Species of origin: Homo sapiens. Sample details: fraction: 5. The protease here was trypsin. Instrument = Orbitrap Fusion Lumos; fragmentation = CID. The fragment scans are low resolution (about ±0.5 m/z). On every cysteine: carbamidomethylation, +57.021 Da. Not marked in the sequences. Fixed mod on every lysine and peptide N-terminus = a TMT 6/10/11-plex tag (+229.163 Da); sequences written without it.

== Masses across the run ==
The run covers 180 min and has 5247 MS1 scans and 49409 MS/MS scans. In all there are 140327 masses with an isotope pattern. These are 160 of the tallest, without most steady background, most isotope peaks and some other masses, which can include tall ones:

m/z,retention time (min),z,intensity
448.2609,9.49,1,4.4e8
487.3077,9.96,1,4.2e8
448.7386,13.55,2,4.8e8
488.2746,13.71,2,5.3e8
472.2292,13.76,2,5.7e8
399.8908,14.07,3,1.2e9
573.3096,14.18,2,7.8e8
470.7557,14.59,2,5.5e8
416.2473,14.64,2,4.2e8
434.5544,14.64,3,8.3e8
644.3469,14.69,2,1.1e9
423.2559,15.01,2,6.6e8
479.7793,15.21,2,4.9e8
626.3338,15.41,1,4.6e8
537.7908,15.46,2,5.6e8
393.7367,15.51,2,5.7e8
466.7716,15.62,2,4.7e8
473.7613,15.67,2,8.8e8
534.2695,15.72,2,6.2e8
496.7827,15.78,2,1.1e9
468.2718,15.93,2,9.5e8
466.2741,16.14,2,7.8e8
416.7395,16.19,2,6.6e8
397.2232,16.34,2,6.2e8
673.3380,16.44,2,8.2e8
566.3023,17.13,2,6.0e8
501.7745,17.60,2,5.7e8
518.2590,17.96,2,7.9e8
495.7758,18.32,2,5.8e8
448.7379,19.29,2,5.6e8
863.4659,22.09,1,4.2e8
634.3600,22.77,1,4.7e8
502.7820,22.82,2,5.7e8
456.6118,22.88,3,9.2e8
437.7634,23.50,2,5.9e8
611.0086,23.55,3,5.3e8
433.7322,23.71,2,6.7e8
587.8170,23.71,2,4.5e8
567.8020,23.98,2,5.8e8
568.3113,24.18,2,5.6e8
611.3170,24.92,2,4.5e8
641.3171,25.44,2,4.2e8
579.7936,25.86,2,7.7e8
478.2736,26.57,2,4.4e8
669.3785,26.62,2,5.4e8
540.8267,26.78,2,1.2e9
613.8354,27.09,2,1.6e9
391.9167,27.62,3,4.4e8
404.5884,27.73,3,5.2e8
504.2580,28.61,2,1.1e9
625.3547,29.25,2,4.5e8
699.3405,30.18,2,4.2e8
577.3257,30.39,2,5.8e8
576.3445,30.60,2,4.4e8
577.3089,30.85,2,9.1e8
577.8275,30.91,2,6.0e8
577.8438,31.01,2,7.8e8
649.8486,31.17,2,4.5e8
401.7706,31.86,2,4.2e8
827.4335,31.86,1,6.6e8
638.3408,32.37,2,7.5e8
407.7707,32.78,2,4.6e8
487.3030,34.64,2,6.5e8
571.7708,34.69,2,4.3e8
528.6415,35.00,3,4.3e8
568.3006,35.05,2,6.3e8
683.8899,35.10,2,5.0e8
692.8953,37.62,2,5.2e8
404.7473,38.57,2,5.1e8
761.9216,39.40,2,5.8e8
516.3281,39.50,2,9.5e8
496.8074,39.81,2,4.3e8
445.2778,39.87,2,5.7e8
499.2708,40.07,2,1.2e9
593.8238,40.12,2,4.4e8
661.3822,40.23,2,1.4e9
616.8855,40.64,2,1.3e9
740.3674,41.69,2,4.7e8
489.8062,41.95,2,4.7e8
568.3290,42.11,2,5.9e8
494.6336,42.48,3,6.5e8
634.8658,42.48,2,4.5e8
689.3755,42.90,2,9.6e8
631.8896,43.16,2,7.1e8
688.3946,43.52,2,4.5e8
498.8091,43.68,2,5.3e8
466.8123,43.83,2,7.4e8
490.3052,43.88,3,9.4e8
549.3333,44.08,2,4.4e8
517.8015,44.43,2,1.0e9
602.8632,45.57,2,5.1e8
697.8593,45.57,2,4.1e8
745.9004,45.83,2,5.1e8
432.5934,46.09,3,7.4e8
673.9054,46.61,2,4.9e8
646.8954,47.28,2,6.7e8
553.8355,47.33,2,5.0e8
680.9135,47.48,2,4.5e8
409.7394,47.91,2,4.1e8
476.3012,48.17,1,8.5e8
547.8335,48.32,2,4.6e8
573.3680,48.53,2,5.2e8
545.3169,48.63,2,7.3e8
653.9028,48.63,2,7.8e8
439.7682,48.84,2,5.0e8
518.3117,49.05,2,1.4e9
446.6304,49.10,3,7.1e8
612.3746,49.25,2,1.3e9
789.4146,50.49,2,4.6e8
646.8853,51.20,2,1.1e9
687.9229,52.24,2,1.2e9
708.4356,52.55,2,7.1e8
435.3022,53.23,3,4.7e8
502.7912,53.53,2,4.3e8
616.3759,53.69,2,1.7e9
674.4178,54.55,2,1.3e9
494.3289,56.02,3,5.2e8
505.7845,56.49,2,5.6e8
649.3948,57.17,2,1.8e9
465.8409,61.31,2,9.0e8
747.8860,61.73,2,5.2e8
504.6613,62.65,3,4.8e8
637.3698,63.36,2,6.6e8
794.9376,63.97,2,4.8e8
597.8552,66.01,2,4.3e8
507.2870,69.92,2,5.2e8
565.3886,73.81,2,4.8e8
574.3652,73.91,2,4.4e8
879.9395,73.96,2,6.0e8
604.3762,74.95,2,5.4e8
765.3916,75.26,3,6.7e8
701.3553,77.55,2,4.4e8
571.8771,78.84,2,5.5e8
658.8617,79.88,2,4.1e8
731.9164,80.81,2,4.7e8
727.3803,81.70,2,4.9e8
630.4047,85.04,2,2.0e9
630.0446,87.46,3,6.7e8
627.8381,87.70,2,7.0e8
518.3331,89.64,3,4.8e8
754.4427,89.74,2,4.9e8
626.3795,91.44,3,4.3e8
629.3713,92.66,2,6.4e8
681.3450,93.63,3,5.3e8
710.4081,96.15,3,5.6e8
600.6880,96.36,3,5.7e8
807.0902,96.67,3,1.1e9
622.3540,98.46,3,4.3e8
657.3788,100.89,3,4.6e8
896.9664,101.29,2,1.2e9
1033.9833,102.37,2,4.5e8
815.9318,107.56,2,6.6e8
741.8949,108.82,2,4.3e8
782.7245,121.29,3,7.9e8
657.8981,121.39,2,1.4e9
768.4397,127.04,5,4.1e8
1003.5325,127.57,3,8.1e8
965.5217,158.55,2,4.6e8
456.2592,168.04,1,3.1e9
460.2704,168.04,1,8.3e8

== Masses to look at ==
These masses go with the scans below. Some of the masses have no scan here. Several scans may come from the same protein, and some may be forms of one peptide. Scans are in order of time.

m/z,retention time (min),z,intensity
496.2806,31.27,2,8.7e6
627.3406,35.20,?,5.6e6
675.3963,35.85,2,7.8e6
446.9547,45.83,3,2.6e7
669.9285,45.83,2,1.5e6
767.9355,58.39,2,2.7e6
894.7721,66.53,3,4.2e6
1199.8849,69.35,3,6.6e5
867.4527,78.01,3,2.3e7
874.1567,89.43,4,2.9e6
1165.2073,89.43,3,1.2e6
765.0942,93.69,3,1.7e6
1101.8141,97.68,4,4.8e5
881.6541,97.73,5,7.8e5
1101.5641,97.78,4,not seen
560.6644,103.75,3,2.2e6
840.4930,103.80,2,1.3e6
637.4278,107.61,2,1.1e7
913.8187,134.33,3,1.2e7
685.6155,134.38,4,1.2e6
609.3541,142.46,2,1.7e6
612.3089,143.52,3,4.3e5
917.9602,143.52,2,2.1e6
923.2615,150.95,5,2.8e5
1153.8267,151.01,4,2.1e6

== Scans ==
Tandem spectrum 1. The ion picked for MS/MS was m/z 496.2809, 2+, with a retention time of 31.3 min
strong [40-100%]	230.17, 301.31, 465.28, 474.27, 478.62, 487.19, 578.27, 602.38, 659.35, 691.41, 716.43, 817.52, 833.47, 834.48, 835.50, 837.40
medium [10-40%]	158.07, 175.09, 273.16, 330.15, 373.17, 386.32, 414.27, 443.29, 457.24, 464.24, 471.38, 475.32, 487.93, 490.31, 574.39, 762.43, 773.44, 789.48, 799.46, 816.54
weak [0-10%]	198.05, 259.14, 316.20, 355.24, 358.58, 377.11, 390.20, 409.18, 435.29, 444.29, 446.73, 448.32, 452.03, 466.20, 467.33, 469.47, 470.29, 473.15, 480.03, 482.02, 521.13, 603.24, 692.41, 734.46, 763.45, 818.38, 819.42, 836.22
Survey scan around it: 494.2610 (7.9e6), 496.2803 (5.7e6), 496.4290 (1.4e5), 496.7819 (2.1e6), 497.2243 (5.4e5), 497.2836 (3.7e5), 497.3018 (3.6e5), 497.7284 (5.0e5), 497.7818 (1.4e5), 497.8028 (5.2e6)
Potential peptides:
1. ALGMGGTR - 99%
From: Deoxynucleotidyltransferase terminal-interacting protein 1 (DNTTIP1, Q9H147)
Ions assigned:
- y1-NH3, 158.07
- y1, 175.09
- y2-NH3, 259.14
- a1, 273.16
- b1, 301.31
- y3-NH3, 316.20
- y4-NH3, 373.17
- a2, 386.32
- y4, 390.20
- b2, 414.27
- a3, 443.29
- b3, 471.38
- parent-H2O++, 487.19
- y5, 521.13
- a4, 574.39
- y6, 578.27
- b4, 602.38
- b4 isotope, 603.24
- b5, 659.35
- y7, 691.41
- y7 isotope, 692.41
- b6, 716.43
- a7, 789.48
- b7-H2O, 799.46
- b7, 817.52
- b7 isotope, 818.38

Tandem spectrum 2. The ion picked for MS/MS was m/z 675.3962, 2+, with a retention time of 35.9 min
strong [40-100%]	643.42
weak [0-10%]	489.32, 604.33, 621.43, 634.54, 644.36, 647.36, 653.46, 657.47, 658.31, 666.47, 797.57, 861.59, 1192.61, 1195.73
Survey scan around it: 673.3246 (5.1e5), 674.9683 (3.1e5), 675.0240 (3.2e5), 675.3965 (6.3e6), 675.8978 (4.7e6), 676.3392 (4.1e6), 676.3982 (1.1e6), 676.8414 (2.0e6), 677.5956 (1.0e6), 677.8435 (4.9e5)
Potential peptides:
1. GTTPLM(+15.99)QK - 60%
From: a variant or close relative of Catenin delta-1 (CTNND1, O60716), if the peptide is right
Ions assigned:
- b3, 489.32
- y3-NH3, 634.54
- parent-H2O++, 666.47
- y5, 861.59

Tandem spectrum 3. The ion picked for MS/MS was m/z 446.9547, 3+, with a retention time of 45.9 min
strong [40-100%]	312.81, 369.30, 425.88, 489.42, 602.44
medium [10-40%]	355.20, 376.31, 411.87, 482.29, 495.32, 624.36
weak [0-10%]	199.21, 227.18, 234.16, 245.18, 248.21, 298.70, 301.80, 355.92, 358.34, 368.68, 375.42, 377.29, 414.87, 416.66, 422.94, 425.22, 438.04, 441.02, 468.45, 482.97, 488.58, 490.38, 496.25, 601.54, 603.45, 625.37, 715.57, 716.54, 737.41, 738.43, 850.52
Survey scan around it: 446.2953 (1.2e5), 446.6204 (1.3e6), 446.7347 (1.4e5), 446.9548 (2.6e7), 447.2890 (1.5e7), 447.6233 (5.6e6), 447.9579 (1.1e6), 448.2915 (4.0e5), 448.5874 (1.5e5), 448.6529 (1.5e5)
Potential peptides:
1. QHEIILK - 99%
From: YLP motif-containing protein 1 (YLPM1, P49750)
Ions assigned:
- b2++, 248.21
- y3++, 301.80
- b3++, 312.81
- b4++, 369.30
- y1, 376.31
- y1 isotope, 377.29
- b5++, 425.88
- parent-H2O+++, 441.02
- b6++, 482.29
- y2, 489.42
- y2 isotope, 490.38
- b2, 495.32
- b2 isotope, 496.25
- y3, 602.44
- y3 isotope, 603.45
- b3, 624.36
- b3 isotope, 625.37
- y4, 715.57
- y4 isotope, 716.54
- b4, 737.41
- b4 isotope, 738.43
- b5, 850.52

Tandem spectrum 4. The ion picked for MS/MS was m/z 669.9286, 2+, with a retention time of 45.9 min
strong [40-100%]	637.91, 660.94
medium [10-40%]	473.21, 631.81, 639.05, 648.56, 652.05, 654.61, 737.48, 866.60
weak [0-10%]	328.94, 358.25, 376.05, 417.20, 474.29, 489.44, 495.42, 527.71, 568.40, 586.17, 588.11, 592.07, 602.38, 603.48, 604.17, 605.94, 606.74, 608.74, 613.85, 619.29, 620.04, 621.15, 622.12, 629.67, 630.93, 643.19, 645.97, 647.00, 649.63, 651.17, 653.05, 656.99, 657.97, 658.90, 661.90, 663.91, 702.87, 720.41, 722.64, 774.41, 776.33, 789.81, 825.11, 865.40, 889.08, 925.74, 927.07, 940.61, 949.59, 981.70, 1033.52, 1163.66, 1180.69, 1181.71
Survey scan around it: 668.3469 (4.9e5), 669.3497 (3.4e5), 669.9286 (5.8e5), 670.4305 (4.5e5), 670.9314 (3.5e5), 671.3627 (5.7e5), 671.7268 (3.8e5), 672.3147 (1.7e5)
The same neutral mass as scan 3, at another charge and at about the same time. Recurring here: that scan's b2, b4 and y2.
Potential peptides:
1. QHEIILK - 90%
From: YLP motif-containing protein 1 (YLPM1, P49750)
Ions assigned:
- y2, 489.44
- b2, 495.42
- parent-H2O++, 660.94
- b4-NH3, 720.41
- b4, 737.48
- y6, 981.70

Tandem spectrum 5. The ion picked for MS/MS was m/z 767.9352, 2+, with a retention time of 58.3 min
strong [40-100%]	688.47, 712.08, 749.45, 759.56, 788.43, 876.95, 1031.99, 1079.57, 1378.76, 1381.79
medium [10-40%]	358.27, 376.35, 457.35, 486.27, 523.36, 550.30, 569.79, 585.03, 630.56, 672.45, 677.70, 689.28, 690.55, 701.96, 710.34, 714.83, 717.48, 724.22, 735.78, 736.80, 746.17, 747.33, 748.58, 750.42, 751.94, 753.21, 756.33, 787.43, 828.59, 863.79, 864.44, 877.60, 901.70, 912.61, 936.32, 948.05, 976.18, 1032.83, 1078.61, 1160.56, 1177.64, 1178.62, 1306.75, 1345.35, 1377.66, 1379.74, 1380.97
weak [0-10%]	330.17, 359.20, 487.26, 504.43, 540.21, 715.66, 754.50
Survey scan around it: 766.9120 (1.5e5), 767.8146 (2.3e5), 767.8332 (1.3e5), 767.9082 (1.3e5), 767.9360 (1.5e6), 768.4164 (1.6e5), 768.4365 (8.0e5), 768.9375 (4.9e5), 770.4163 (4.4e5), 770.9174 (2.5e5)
Potential peptides:
1. QVSQDLMQK - 98%
From: FAST kinase domain-containing protein 5, mitochondrial (FASTKD5, Q7L8L6)
Ions assigned:
- b1, 358.27
- b1 isotope, 359.20
- y1, 376.35
- b2, 457.35
- y2, 504.43
- b4, 672.45
- y4, 748.58
- b5, 787.43
- y7, 1078.61
- y8, 1177.64

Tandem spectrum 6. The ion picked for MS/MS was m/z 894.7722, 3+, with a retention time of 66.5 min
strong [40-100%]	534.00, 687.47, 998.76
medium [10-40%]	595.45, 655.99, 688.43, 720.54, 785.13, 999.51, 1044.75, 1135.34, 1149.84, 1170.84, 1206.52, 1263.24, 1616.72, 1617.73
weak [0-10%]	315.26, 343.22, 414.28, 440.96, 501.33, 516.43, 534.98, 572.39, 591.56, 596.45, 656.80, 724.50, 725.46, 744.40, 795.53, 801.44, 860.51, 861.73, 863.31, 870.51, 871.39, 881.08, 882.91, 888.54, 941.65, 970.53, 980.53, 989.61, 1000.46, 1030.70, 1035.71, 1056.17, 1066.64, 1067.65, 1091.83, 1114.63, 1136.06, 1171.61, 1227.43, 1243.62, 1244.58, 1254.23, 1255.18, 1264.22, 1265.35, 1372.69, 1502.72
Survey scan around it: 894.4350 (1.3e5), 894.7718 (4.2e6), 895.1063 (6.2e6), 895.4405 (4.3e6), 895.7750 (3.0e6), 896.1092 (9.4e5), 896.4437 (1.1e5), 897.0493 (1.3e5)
Potential peptides:
1. LASADGGSPEEEEDGEREPLLPR - 99%
From: Phosphatidylinositol 4-kinase type 2-beta (PI4K2B, Q8TCG2)
Ions assigned:
- a1, 315.26
- b1, 343.22
- b2, 414.28
- y7++, 440.96
- b3, 501.33
- y9++, 534.00
- b4, 572.39
- y10++, 591.56
- y5, 595.45
- y5 isotope, 596.45
- y11++, 655.99
- b5, 687.47
- b5 isotope, 688.43
- y12++, 720.54
- y6, 724.50
- b6, 744.40
- y13++, 785.13
- b7, 801.44
- a8, 860.51
- b8-H2O, 870.51
- b8-H2O isotope, 871.39
- b8, 888.54
- y16++, 941.65
- y18++, 998.76
- b18++, 1044.75
- y19++, 1056.17
- y9, 1066.64
- y9 isotope, 1067.65
- y20++, 1091.83
- b10, 1114.63
- y21++, 1135.34
- b20++, 1149.84
- y22++, 1170.84
- b21++, 1206.52
- b11, 1243.62
- b12, 1372.69
- b14, 1616.72
- b14 isotope, 1617.73

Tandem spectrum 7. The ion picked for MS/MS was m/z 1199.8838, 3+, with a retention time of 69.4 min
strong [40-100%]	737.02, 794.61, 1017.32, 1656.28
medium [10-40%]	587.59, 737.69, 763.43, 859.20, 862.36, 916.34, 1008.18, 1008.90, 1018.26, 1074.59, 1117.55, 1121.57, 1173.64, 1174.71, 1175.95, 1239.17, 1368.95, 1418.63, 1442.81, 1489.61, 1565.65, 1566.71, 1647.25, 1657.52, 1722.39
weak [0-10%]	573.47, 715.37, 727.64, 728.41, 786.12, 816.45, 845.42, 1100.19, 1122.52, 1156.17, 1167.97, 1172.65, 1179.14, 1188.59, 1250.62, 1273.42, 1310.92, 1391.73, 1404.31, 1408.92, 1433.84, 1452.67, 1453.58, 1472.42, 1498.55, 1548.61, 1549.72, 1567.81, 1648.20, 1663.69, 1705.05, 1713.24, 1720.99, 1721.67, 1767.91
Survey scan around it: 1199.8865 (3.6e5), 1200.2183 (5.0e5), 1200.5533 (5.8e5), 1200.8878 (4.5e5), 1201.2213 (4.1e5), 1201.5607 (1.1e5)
Potential peptides:
1. NNQETKPSDDENSDNSNECVVCLSDLR - 99%
From: E3 ubiquitin-protein ligase MGRN1 (MGRN1, O60291)
Ions assigned:
- b6++, 587.59
- b4, 715.37
- b9++, 737.02
- y6, 763.43
- b10++, 794.61
- b5, 816.45
- y7-NH3, 845.42
- b11++, 859.20
- y7, 862.36
- b12++, 916.34
- b14-H2O++, 1008.18
- b14++, 1017.32
- b16++, 1117.55
- y9, 1121.57
- y9 isotope, 1122.52
- b6, 1173.64
- b18++, 1239.17
- y10, 1250.62
- b20++, 1368.95
- y22++, 1391.73
- b21++, 1418.63
- b22-NH3++ or b22-H2O++, 1489.61
- y13-NH3, 1548.61
- y13-NH3 isotope, 1549.72
- y13, 1565.65
- y13 isotope, 1566.71
- y14-NH3, 1663.69
- y15, 1767.91

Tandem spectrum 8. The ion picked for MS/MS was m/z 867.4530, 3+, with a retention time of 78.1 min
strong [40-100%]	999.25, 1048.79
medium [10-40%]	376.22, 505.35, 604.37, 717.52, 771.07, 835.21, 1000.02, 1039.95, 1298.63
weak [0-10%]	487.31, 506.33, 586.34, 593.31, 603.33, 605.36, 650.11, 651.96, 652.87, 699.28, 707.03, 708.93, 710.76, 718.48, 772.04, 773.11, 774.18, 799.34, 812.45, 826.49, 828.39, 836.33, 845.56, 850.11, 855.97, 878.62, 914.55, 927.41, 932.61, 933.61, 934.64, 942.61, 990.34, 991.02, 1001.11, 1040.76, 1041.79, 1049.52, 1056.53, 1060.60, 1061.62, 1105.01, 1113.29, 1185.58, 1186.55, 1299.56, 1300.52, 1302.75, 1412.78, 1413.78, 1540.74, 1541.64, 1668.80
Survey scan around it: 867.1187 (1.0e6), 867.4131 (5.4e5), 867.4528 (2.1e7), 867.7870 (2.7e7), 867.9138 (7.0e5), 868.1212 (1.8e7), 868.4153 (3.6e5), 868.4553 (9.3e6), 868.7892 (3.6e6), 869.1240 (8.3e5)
Potential peptides: unidentified

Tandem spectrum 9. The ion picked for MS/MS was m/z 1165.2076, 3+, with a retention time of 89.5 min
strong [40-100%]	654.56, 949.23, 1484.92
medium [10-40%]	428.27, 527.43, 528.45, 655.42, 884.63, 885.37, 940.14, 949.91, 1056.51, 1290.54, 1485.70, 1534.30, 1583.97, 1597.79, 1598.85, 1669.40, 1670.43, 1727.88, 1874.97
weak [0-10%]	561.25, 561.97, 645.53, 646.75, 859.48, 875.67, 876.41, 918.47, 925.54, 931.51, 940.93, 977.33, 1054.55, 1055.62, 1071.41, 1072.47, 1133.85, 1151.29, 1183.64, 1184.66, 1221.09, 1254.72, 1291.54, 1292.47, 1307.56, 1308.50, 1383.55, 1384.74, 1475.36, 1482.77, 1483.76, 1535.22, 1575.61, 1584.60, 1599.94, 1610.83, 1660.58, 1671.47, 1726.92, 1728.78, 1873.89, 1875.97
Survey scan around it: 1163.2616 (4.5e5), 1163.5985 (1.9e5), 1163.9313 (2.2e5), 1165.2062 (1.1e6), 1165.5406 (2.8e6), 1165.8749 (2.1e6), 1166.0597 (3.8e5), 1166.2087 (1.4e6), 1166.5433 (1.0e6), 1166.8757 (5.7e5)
Potential peptides:
1. VVVPATEEEAEVDEFPTDGEMSAQEEDRR - 99%
From: Pescadillo homolog (PES1, O00541)
Ions assigned:
- b2, 428.27
- b3, 527.43
- y9++, 561.25
- y11++, 654.56
- y15++, 884.63
- y7-H2O, 885.37
- b7, 925.54
- y16-H2O++, 940.14
- y16++, 949.23
- b8, 1054.55
- b8 isotope, 1055.62
- b9, 1183.64
- b10, 1254.72
- y11-NH3, 1290.54
- y11-NH3 isotope, 1291.54
- y11, 1307.56
- y11 isotope, 1308.50
- b11, 1383.55
- b12, 1482.77
- b13, 1597.79
- b28++, 1660.58
- b14, 1726.92
- b15, 1873.89

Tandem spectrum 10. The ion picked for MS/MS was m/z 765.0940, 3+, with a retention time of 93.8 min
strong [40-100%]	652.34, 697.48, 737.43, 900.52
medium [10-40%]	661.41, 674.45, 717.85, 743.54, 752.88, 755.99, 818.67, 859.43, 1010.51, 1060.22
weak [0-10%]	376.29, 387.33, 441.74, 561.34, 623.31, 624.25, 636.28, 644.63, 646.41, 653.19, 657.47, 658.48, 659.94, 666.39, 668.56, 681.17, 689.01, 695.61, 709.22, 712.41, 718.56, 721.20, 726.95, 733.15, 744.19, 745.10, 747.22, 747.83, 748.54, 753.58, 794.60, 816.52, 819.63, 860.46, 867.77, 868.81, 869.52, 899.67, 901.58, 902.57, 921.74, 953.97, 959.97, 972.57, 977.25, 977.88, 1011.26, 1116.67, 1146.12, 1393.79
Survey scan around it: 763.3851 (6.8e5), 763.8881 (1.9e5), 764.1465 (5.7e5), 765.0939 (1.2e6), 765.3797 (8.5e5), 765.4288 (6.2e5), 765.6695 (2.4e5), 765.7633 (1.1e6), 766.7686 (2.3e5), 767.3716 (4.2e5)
Potential peptides:
1. GLGGPTSTPPNLISQEQLVR - 90%
From: Glycerol-3-phosphate acyltransferase 1, mitochondrial (GPAM, Q9HCL2)
Ions assigned:
- y3, 387.33
- b12-H2O++, 652.34
- b12++, 661.41
- y12++, 697.48
- b6, 712.41
- b13++, 717.85
- y13++, 747.83
- b14-H2O++ or b14-NH3++, 752.88
- y7, 859.43
- y7 isotope, 860.46
- b8, 900.52
- b8 isotope, 901.58
- b17++, 953.97
- y8, 972.57
- b18++, 1010.51
- b19++, 1060.22
- y12, 1393.79

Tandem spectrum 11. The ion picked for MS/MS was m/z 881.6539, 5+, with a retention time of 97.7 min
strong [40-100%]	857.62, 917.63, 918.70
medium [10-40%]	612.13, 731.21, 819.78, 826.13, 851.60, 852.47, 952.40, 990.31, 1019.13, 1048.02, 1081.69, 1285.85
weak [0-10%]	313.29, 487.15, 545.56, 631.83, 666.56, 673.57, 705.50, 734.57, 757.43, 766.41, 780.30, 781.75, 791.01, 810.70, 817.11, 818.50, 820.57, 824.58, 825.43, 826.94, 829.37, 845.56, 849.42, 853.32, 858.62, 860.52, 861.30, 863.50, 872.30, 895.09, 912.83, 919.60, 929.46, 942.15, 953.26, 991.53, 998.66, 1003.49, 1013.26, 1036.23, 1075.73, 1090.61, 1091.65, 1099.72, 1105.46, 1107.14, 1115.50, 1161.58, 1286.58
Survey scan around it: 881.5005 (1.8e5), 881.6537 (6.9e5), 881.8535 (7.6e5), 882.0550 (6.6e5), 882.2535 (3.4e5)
Potential peptides:
1. TGGMEGGTAVATSSLTADNDFKPVGIGLPHSENNQDK selected as M+1 - 90%
From: YLP motif-containing protein 1 (YLPM1, P49750)
Ions assigned:
- b5, 705.50
- b16++, 826.13
- y5-H2O, 829.37
- y15++, 917.63
- y22+++, 952.40
- y23+++, 990.31
- y24+++, 1019.13
- y25+++, 1048.02
- y26+++, 1081.69
- b10, 1090.61
- y27+++, 1105.46
- b21++, 1107.14
- b11, 1161.58
- b22++, 1285.85

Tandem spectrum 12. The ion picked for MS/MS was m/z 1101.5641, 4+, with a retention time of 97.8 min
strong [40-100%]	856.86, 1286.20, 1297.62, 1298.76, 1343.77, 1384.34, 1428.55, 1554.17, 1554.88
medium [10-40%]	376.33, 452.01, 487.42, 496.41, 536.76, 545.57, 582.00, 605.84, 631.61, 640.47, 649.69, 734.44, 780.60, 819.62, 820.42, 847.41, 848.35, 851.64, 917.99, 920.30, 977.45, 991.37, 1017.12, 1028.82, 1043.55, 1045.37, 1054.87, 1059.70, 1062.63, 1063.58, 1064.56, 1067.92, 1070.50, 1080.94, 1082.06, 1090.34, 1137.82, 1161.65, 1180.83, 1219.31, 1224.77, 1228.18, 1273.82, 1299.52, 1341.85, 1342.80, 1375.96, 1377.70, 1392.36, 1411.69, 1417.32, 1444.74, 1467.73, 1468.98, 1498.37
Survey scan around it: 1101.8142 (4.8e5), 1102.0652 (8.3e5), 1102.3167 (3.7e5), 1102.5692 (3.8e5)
Potential peptides:
1. TGGMEGGTAVATSSLTADNDFKPVGIGLPHSENNQDK - 90%
From: YLP motif-containing protein 1 (YLPM1, P49750)
Ions assigned:
- y1, 376.33
- y11++ or a6, 734.44
- y13++ or b7, 819.62
- y5, 847.41
- y5 isotope, 848.35
- y19+++, 856.86
- b8, 920.30
- b9, 991.37
- y7, 1063.58
- b10, 1090.34
- b11, 1161.65
- y9, 1297.62
- y9 isotope, 1298.76
- y20++, 1341.85
- b36+++, 1343.77
- y21++, 1377.70
- y11, 1467.73
- b26++, 1468.98
- b28++, 1554.17

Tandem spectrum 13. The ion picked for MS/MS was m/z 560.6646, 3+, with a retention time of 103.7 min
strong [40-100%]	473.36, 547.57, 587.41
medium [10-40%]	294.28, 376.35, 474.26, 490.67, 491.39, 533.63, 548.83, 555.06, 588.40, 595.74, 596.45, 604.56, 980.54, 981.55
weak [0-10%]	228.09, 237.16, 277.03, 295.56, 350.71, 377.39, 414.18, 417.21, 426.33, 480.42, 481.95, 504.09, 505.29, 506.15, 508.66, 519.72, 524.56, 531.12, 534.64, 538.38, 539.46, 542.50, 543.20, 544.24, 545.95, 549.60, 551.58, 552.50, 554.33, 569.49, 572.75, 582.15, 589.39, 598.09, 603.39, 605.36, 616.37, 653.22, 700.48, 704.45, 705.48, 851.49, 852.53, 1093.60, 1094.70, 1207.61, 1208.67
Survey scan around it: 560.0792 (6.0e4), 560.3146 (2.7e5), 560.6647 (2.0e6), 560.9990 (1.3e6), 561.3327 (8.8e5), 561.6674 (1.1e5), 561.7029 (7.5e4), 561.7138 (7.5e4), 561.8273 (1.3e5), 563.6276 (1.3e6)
Potential peptides:
1. LFLTM(+15.99)EINPK - 99%
From: Cytoplasmic dynein 1 heavy chain 1 (DYNC1H1, Q14204)
Ions assigned:
- y2++, 237.16
- y3++, 294.28
- y4++, 350.71
- y1, 376.35
- y1 isotope, 377.39
- b5++, 426.33
- y2, 473.36
- y2 isotope, 474.26
- b6++, 490.67
- b7++, 547.57
- parent-H2O+++, 555.06
- y3, 587.41
- y3 isotope, 588.40
- y8++ or b8-H2O++, 595.74
- b3, 603.39
- b8++, 604.56
- y4, 700.48
- b4, 704.45
- b4 isotope, 705.48
- b5, 851.49
- b6, 980.54
- b6 isotope, 981.55
- b7, 1093.60
- b7 isotope, 1094.70
- b8, 1207.61

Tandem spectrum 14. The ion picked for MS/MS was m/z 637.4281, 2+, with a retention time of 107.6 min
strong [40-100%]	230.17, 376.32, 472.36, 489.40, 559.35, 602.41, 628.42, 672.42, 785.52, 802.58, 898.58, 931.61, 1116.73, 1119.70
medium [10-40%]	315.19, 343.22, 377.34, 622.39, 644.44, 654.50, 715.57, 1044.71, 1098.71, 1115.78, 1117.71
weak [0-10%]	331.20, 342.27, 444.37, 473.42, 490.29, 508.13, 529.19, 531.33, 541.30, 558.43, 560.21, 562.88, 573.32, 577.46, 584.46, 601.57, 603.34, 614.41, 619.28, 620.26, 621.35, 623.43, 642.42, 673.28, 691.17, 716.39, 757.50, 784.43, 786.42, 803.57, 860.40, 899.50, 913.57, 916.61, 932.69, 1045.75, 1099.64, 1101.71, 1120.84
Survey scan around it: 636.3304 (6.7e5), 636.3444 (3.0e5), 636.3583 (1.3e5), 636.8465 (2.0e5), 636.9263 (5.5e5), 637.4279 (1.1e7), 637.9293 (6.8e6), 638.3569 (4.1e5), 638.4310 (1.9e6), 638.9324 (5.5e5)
Potential peptides:
1. LESLILK - 99%
From: FAST kinase domain-containing protein 5, mitochondrial (FASTKD5, Q7L8L6)
Ions assigned:
- a1, 315.19
- b1, 343.22
- y1, 376.32
- y1 isotope, 377.34
- a2, 444.37
- b2, 472.36
- b2 isotope, 473.42
- y2, 489.40
- y2 isotope, 490.29
- a3, 531.33
- b3-H2O, 541.30
- b3, 559.35
- b3 isotope, 560.21
- y3-H2O, 584.46
- y3, 602.41
- y3 isotope, 603.34
- parent-H2O++, 628.42
- a4, 644.44
- b4-H2O, 654.50
- b4, 672.42
- b4 isotope, 673.28
- y4, 715.57
- y4 isotope, 716.39
- a5, 757.50
- b5, 785.52
- b5 isotope, 786.42
- y5, 802.58
- y5 isotope, 803.57
- b6, 898.58
- b6 isotope, 899.50
- y6-H2O, 913.57
- y6, 931.61
- y6 isotope, 932.69

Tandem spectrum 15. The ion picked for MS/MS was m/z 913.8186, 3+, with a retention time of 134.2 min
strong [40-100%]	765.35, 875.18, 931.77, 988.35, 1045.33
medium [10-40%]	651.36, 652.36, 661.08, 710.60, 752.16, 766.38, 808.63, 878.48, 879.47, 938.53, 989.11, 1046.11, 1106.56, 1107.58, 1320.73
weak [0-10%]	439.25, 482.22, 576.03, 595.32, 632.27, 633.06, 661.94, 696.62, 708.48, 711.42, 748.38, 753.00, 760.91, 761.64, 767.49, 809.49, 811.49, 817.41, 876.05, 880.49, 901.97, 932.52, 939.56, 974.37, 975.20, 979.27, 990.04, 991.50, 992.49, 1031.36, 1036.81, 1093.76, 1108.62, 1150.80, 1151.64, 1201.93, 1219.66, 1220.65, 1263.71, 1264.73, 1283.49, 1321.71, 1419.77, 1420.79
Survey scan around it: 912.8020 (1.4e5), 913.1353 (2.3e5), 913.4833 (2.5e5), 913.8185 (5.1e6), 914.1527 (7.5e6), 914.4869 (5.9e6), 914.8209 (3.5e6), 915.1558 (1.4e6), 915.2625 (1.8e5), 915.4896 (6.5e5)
Potential peptides:
1. HDLLTEPDLGVTIDLINPDTYR - 99%
From: RNA polymerase II-associated factor 1 homolog (PAF1, Q8N7H5)
Ions assigned:
- y3, 439.25
- b2, 482.22
- b3, 595.32
- y5, 651.36
- y5 isotope, 652.36
- y11++ or b10++, 661.08
- b4, 708.48
- b11++ or y12++, 710.60
- b12-H2O++, 752.16
- b12++, 760.91
- y6, 765.35
- y6 isotope, 766.38
- b13-H2O++, 808.63
- b13++, 817.41
- b14++, 875.18
- y7, 878.48
- y7 isotope, 879.47
- b15++, 931.77
- b6, 938.53
- b6 isotope, 939.56
- b16++, 988.35
- y8, 991.50
- y8 isotope, 992.49
- b17++, 1045.33
- b18++, 1093.76
- y9, 1106.56
- y9 isotope, 1107.58
- y10, 1219.66
- y10 isotope, 1220.65
- b9, 1263.71
- b9 isotope, 1264.73
- y11 or b10, 1320.73

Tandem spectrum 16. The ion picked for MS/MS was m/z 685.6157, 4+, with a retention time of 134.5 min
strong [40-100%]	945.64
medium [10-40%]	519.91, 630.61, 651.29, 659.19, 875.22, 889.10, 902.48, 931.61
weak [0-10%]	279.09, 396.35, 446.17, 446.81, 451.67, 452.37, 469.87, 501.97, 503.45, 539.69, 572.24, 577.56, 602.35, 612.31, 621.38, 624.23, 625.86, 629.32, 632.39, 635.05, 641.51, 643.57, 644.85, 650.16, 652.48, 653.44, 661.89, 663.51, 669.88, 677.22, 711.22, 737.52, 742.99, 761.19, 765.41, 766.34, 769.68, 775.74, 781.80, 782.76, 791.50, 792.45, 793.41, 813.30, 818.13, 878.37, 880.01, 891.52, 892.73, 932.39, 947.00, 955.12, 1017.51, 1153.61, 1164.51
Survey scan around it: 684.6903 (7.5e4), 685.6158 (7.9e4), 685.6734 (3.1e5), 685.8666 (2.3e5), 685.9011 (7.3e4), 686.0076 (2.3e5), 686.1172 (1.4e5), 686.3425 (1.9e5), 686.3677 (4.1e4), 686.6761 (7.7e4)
The same neutral mass as scan 15, at another charge and at about the same time. Shared peaks include scan 15's b14++, b15++, y5, y6 and y7.
Potential peptides:
1. HDLLTEPDLGVTIDLINPDTYR - 90%
From: RNA polymerase II-associated factor 1 homolog (PAF1, Q8N7H5)
Ions assigned:
- y5, 651.29
- y5 isotope, 652.48
- y6, 765.41
- b14++, 875.22
- y7, 878.37
- b15++, 931.61
- b7-H2O, 1017.51

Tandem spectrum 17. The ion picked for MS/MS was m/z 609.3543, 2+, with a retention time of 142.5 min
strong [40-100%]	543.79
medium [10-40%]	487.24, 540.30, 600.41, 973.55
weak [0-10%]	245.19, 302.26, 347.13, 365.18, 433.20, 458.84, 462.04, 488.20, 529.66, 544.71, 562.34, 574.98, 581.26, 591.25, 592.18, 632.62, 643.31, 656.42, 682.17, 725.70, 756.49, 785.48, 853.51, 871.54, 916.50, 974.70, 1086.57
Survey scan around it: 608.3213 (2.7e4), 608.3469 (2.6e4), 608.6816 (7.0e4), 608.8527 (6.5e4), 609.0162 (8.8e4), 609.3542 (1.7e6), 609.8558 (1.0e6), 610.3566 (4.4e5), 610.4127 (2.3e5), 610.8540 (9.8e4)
Potential peptides:
1. IAELEMGLL - 99%
From: Cytoplasmic dynein 1 heavy chain 1 (DYNC1H1, Q14204)
Ions assigned:
- y2, 245.19
- y3, 302.26
- y4, 433.20
- parent-H2O++, 600.41
- b4, 656.42
- b5, 785.48
- b6, 916.50
- b7, 973.55
- b7 isotope, 974.70
- b8, 1086.57

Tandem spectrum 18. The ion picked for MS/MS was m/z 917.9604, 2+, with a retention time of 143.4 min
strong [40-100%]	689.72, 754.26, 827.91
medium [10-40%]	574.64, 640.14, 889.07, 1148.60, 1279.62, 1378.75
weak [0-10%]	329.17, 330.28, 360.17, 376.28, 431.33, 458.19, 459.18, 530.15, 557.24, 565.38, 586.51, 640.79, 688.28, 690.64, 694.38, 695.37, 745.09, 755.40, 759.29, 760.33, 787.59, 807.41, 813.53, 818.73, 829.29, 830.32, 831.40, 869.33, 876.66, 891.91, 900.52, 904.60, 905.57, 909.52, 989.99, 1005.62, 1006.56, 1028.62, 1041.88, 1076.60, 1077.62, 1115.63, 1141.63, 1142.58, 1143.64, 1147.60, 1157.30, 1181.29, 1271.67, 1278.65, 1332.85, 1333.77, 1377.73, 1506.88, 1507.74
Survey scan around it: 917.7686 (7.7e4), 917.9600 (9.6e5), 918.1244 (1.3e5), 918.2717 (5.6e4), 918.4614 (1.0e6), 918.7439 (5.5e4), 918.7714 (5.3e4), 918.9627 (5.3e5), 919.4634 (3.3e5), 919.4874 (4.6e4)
Potential peptides:
1. TYAEPLTAAMVEFY - 90%
From: Cytoplasmic dynein 1 heavy chain 1 (DYNC1H1, Q14204)
Ions assigned:
- y2, 329.17
- y3, 458.19
- y3 isotope, 459.18
- y4, 557.24
- b3, 565.38
- y5, 688.28
- b4, 694.38
- y6, 759.29
- a6, 876.66
- b6, 904.60
- b7, 1005.62
- b8, 1076.60
- y10, 1141.63
- b9, 1147.60
- b10, 1278.65
- b11, 1377.73
- b12, 1506.88

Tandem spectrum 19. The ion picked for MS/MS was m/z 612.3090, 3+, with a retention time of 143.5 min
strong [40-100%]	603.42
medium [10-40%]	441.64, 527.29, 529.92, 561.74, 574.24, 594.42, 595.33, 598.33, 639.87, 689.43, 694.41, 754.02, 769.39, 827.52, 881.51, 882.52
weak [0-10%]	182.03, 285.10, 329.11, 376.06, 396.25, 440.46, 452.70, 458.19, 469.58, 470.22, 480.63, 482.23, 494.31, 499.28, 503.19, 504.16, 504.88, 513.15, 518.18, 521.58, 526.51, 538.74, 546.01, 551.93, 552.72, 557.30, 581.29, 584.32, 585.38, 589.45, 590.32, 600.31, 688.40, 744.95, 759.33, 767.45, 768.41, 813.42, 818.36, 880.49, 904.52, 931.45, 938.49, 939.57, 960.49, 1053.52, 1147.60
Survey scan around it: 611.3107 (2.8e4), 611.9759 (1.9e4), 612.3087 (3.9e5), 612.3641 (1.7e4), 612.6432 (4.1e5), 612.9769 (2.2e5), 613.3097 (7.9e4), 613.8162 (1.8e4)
Same neutral mass as scan 18, in a different charge state and at about the same time. Recurring here: scan 18's b4, b6, b9, y2, y3, y4, y5 and y6.
Potential peptides:
1. TYAEPLTAAMVEFY - 90%
From: Cytoplasmic dynein 1 heavy chain 1 (DYNC1H1, Q14204)
Ions assigned:
- y1, 182.03
- y2, 329.11
- y3, 458.19
- b2, 494.31
- b7++, 503.19
- b8-H2O++, 529.92
- y4, 557.30
- b9++, 574.24
- b10++, 639.87
- y5, 688.40
- b11++, 689.43
- b4, 694.41
- b12-H2O++, 744.95
- b12++, 754.02
- y6, 759.33
- b13++, 827.52
- b6, 904.52
- y8, 931.45
- b9, 1147.60

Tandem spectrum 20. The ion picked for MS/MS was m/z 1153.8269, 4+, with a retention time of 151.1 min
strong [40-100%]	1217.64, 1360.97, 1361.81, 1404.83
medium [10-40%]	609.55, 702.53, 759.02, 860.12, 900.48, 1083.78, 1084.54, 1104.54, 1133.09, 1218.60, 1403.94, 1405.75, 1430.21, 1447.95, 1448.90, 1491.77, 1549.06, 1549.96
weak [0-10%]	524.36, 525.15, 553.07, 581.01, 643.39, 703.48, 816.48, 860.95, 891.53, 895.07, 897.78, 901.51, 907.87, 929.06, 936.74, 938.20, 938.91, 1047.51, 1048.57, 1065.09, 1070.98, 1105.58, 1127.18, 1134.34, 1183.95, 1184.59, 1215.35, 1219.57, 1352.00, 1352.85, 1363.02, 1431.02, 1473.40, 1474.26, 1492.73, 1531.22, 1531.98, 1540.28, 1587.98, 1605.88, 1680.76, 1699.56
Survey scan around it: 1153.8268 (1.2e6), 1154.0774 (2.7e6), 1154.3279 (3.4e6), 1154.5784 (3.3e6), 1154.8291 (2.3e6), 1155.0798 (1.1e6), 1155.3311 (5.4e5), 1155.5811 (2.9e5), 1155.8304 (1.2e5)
Potential peptides:
1. VQADEQFGIWLDSSSPEQTVPYLWSEETPATPIGQAIHR - 90%
From: Cytoplasmic dynein 1 heavy chain 1 (DYNC1H1, Q14204)
Ions assigned:
- b8++, 553.07
- y11++, 581.01
- b9++, 609.55
- b4, 643.39
- b10++, 702.53
- b11++, 759.02
- b13++, 860.12
- y8, 891.53
- b6, 900.48
- b6 isotope, 901.51
- b7, 1047.51
- b7 isotope, 1048.57
- y19++, 1083.78
- b8, 1104.54
- b8 isotope, 1105.58
- y20++, 1133.09
- b9, 1217.64
- b9 isotope, 1218.60
- y24++, 1360.97
- b10 or y25++, 1403.94
- y26++, 1447.95
- y28++, 1549.06

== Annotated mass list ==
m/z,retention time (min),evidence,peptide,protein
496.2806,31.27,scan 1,ALGMGGTR,DNTTIP1
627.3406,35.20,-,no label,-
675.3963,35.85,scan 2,GTTPLM(+15.99)QK (uncertain),"a variant or close relative of CTNND1, if the peptide is right"
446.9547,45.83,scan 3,QHEIILK,YLPM1
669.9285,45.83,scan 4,QHEIILK,YLPM1
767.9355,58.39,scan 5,QVSQDLMQK,FASTKD5
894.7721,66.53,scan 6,LASADGGSPEEEEDGEREPLLPR,PI4K2B
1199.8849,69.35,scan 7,NNQETKPSDDENSDNSNECVVCLSDLR,MGRN1
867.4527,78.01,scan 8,no label,-
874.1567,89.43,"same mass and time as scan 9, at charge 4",VVVPATEEEAEVDEFPTDGEMSAQEEDRR,PES1
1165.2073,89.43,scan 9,VVVPATEEEAEVDEFPTDGEMSAQEEDRR,PES1
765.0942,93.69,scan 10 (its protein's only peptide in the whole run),GLGGPTSTPPNLISQEQLVR,GPAM (rests on one peptide)
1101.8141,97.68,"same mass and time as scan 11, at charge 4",TGGMEGGTAVATSSLTADNDFKPVGIGLPHSENNQDK selected as M+1,YLPM1
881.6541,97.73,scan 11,TGGMEGGTAVATSSLTADNDFKPVGIGLPHSENNQDK selected as M+1,YLPM1
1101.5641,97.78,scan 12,TGGMEGGTAVATSSLTADNDFKPVGIGLPHSENNQDK,YLPM1
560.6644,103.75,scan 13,LFLTM(+15.99)EINPK,DYNC1H1
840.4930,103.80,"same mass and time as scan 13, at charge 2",LFLTM(+15.99)EINPK,DYNC1H1
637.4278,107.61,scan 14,LESLILK,FASTKD5
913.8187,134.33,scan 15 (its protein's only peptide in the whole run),HDLLTEPDLGVTIDLINPDTYR,PAF1 (rests on one peptide)
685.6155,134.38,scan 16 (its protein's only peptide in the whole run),HDLLTEPDLGVTIDLINPDTYR,PAF1 (rests on one peptide)
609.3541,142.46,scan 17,IAELEMGLL,DYNC1H1
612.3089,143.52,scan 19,TYAEPLTAAMVEFY,DYNC1H1
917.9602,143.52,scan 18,TYAEPLTAAMVEFY,DYNC1H1
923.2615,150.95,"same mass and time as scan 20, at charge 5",VQADEQFGIWLDSSSPEQTVPYLWSEETPATPIGQAIHR,DYNC1H1
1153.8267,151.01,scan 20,VQADEQFGIWLDSSSPEQTVPYLWSEETPATPIGQAIHR,DYNC1H1

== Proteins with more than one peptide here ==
- Scans 3, 4, 11 and 12: 2 peptides of YLP motif-containing protein 1 (YLPM1, P49750). These scans cover residues 962-998 and 1452-1458 of its 2146 residues.
- Scans 5 and 14: 2 peptides of FAST kinase domain-containing protein 5, mitochondrial (FASTKD5, Q7L8L6). These scans cover residues 293-308 of its 764 residues.
- Scans 13, 17, 18, 19 and 20: 4 peptides of Cytoplasmic dynein 1 heavy chain 1 (DYNC1H1, Q14204). These scans cover residues 186-194, 2764-2777, 3951-3989 and 4124-4133 of its 4646 residues.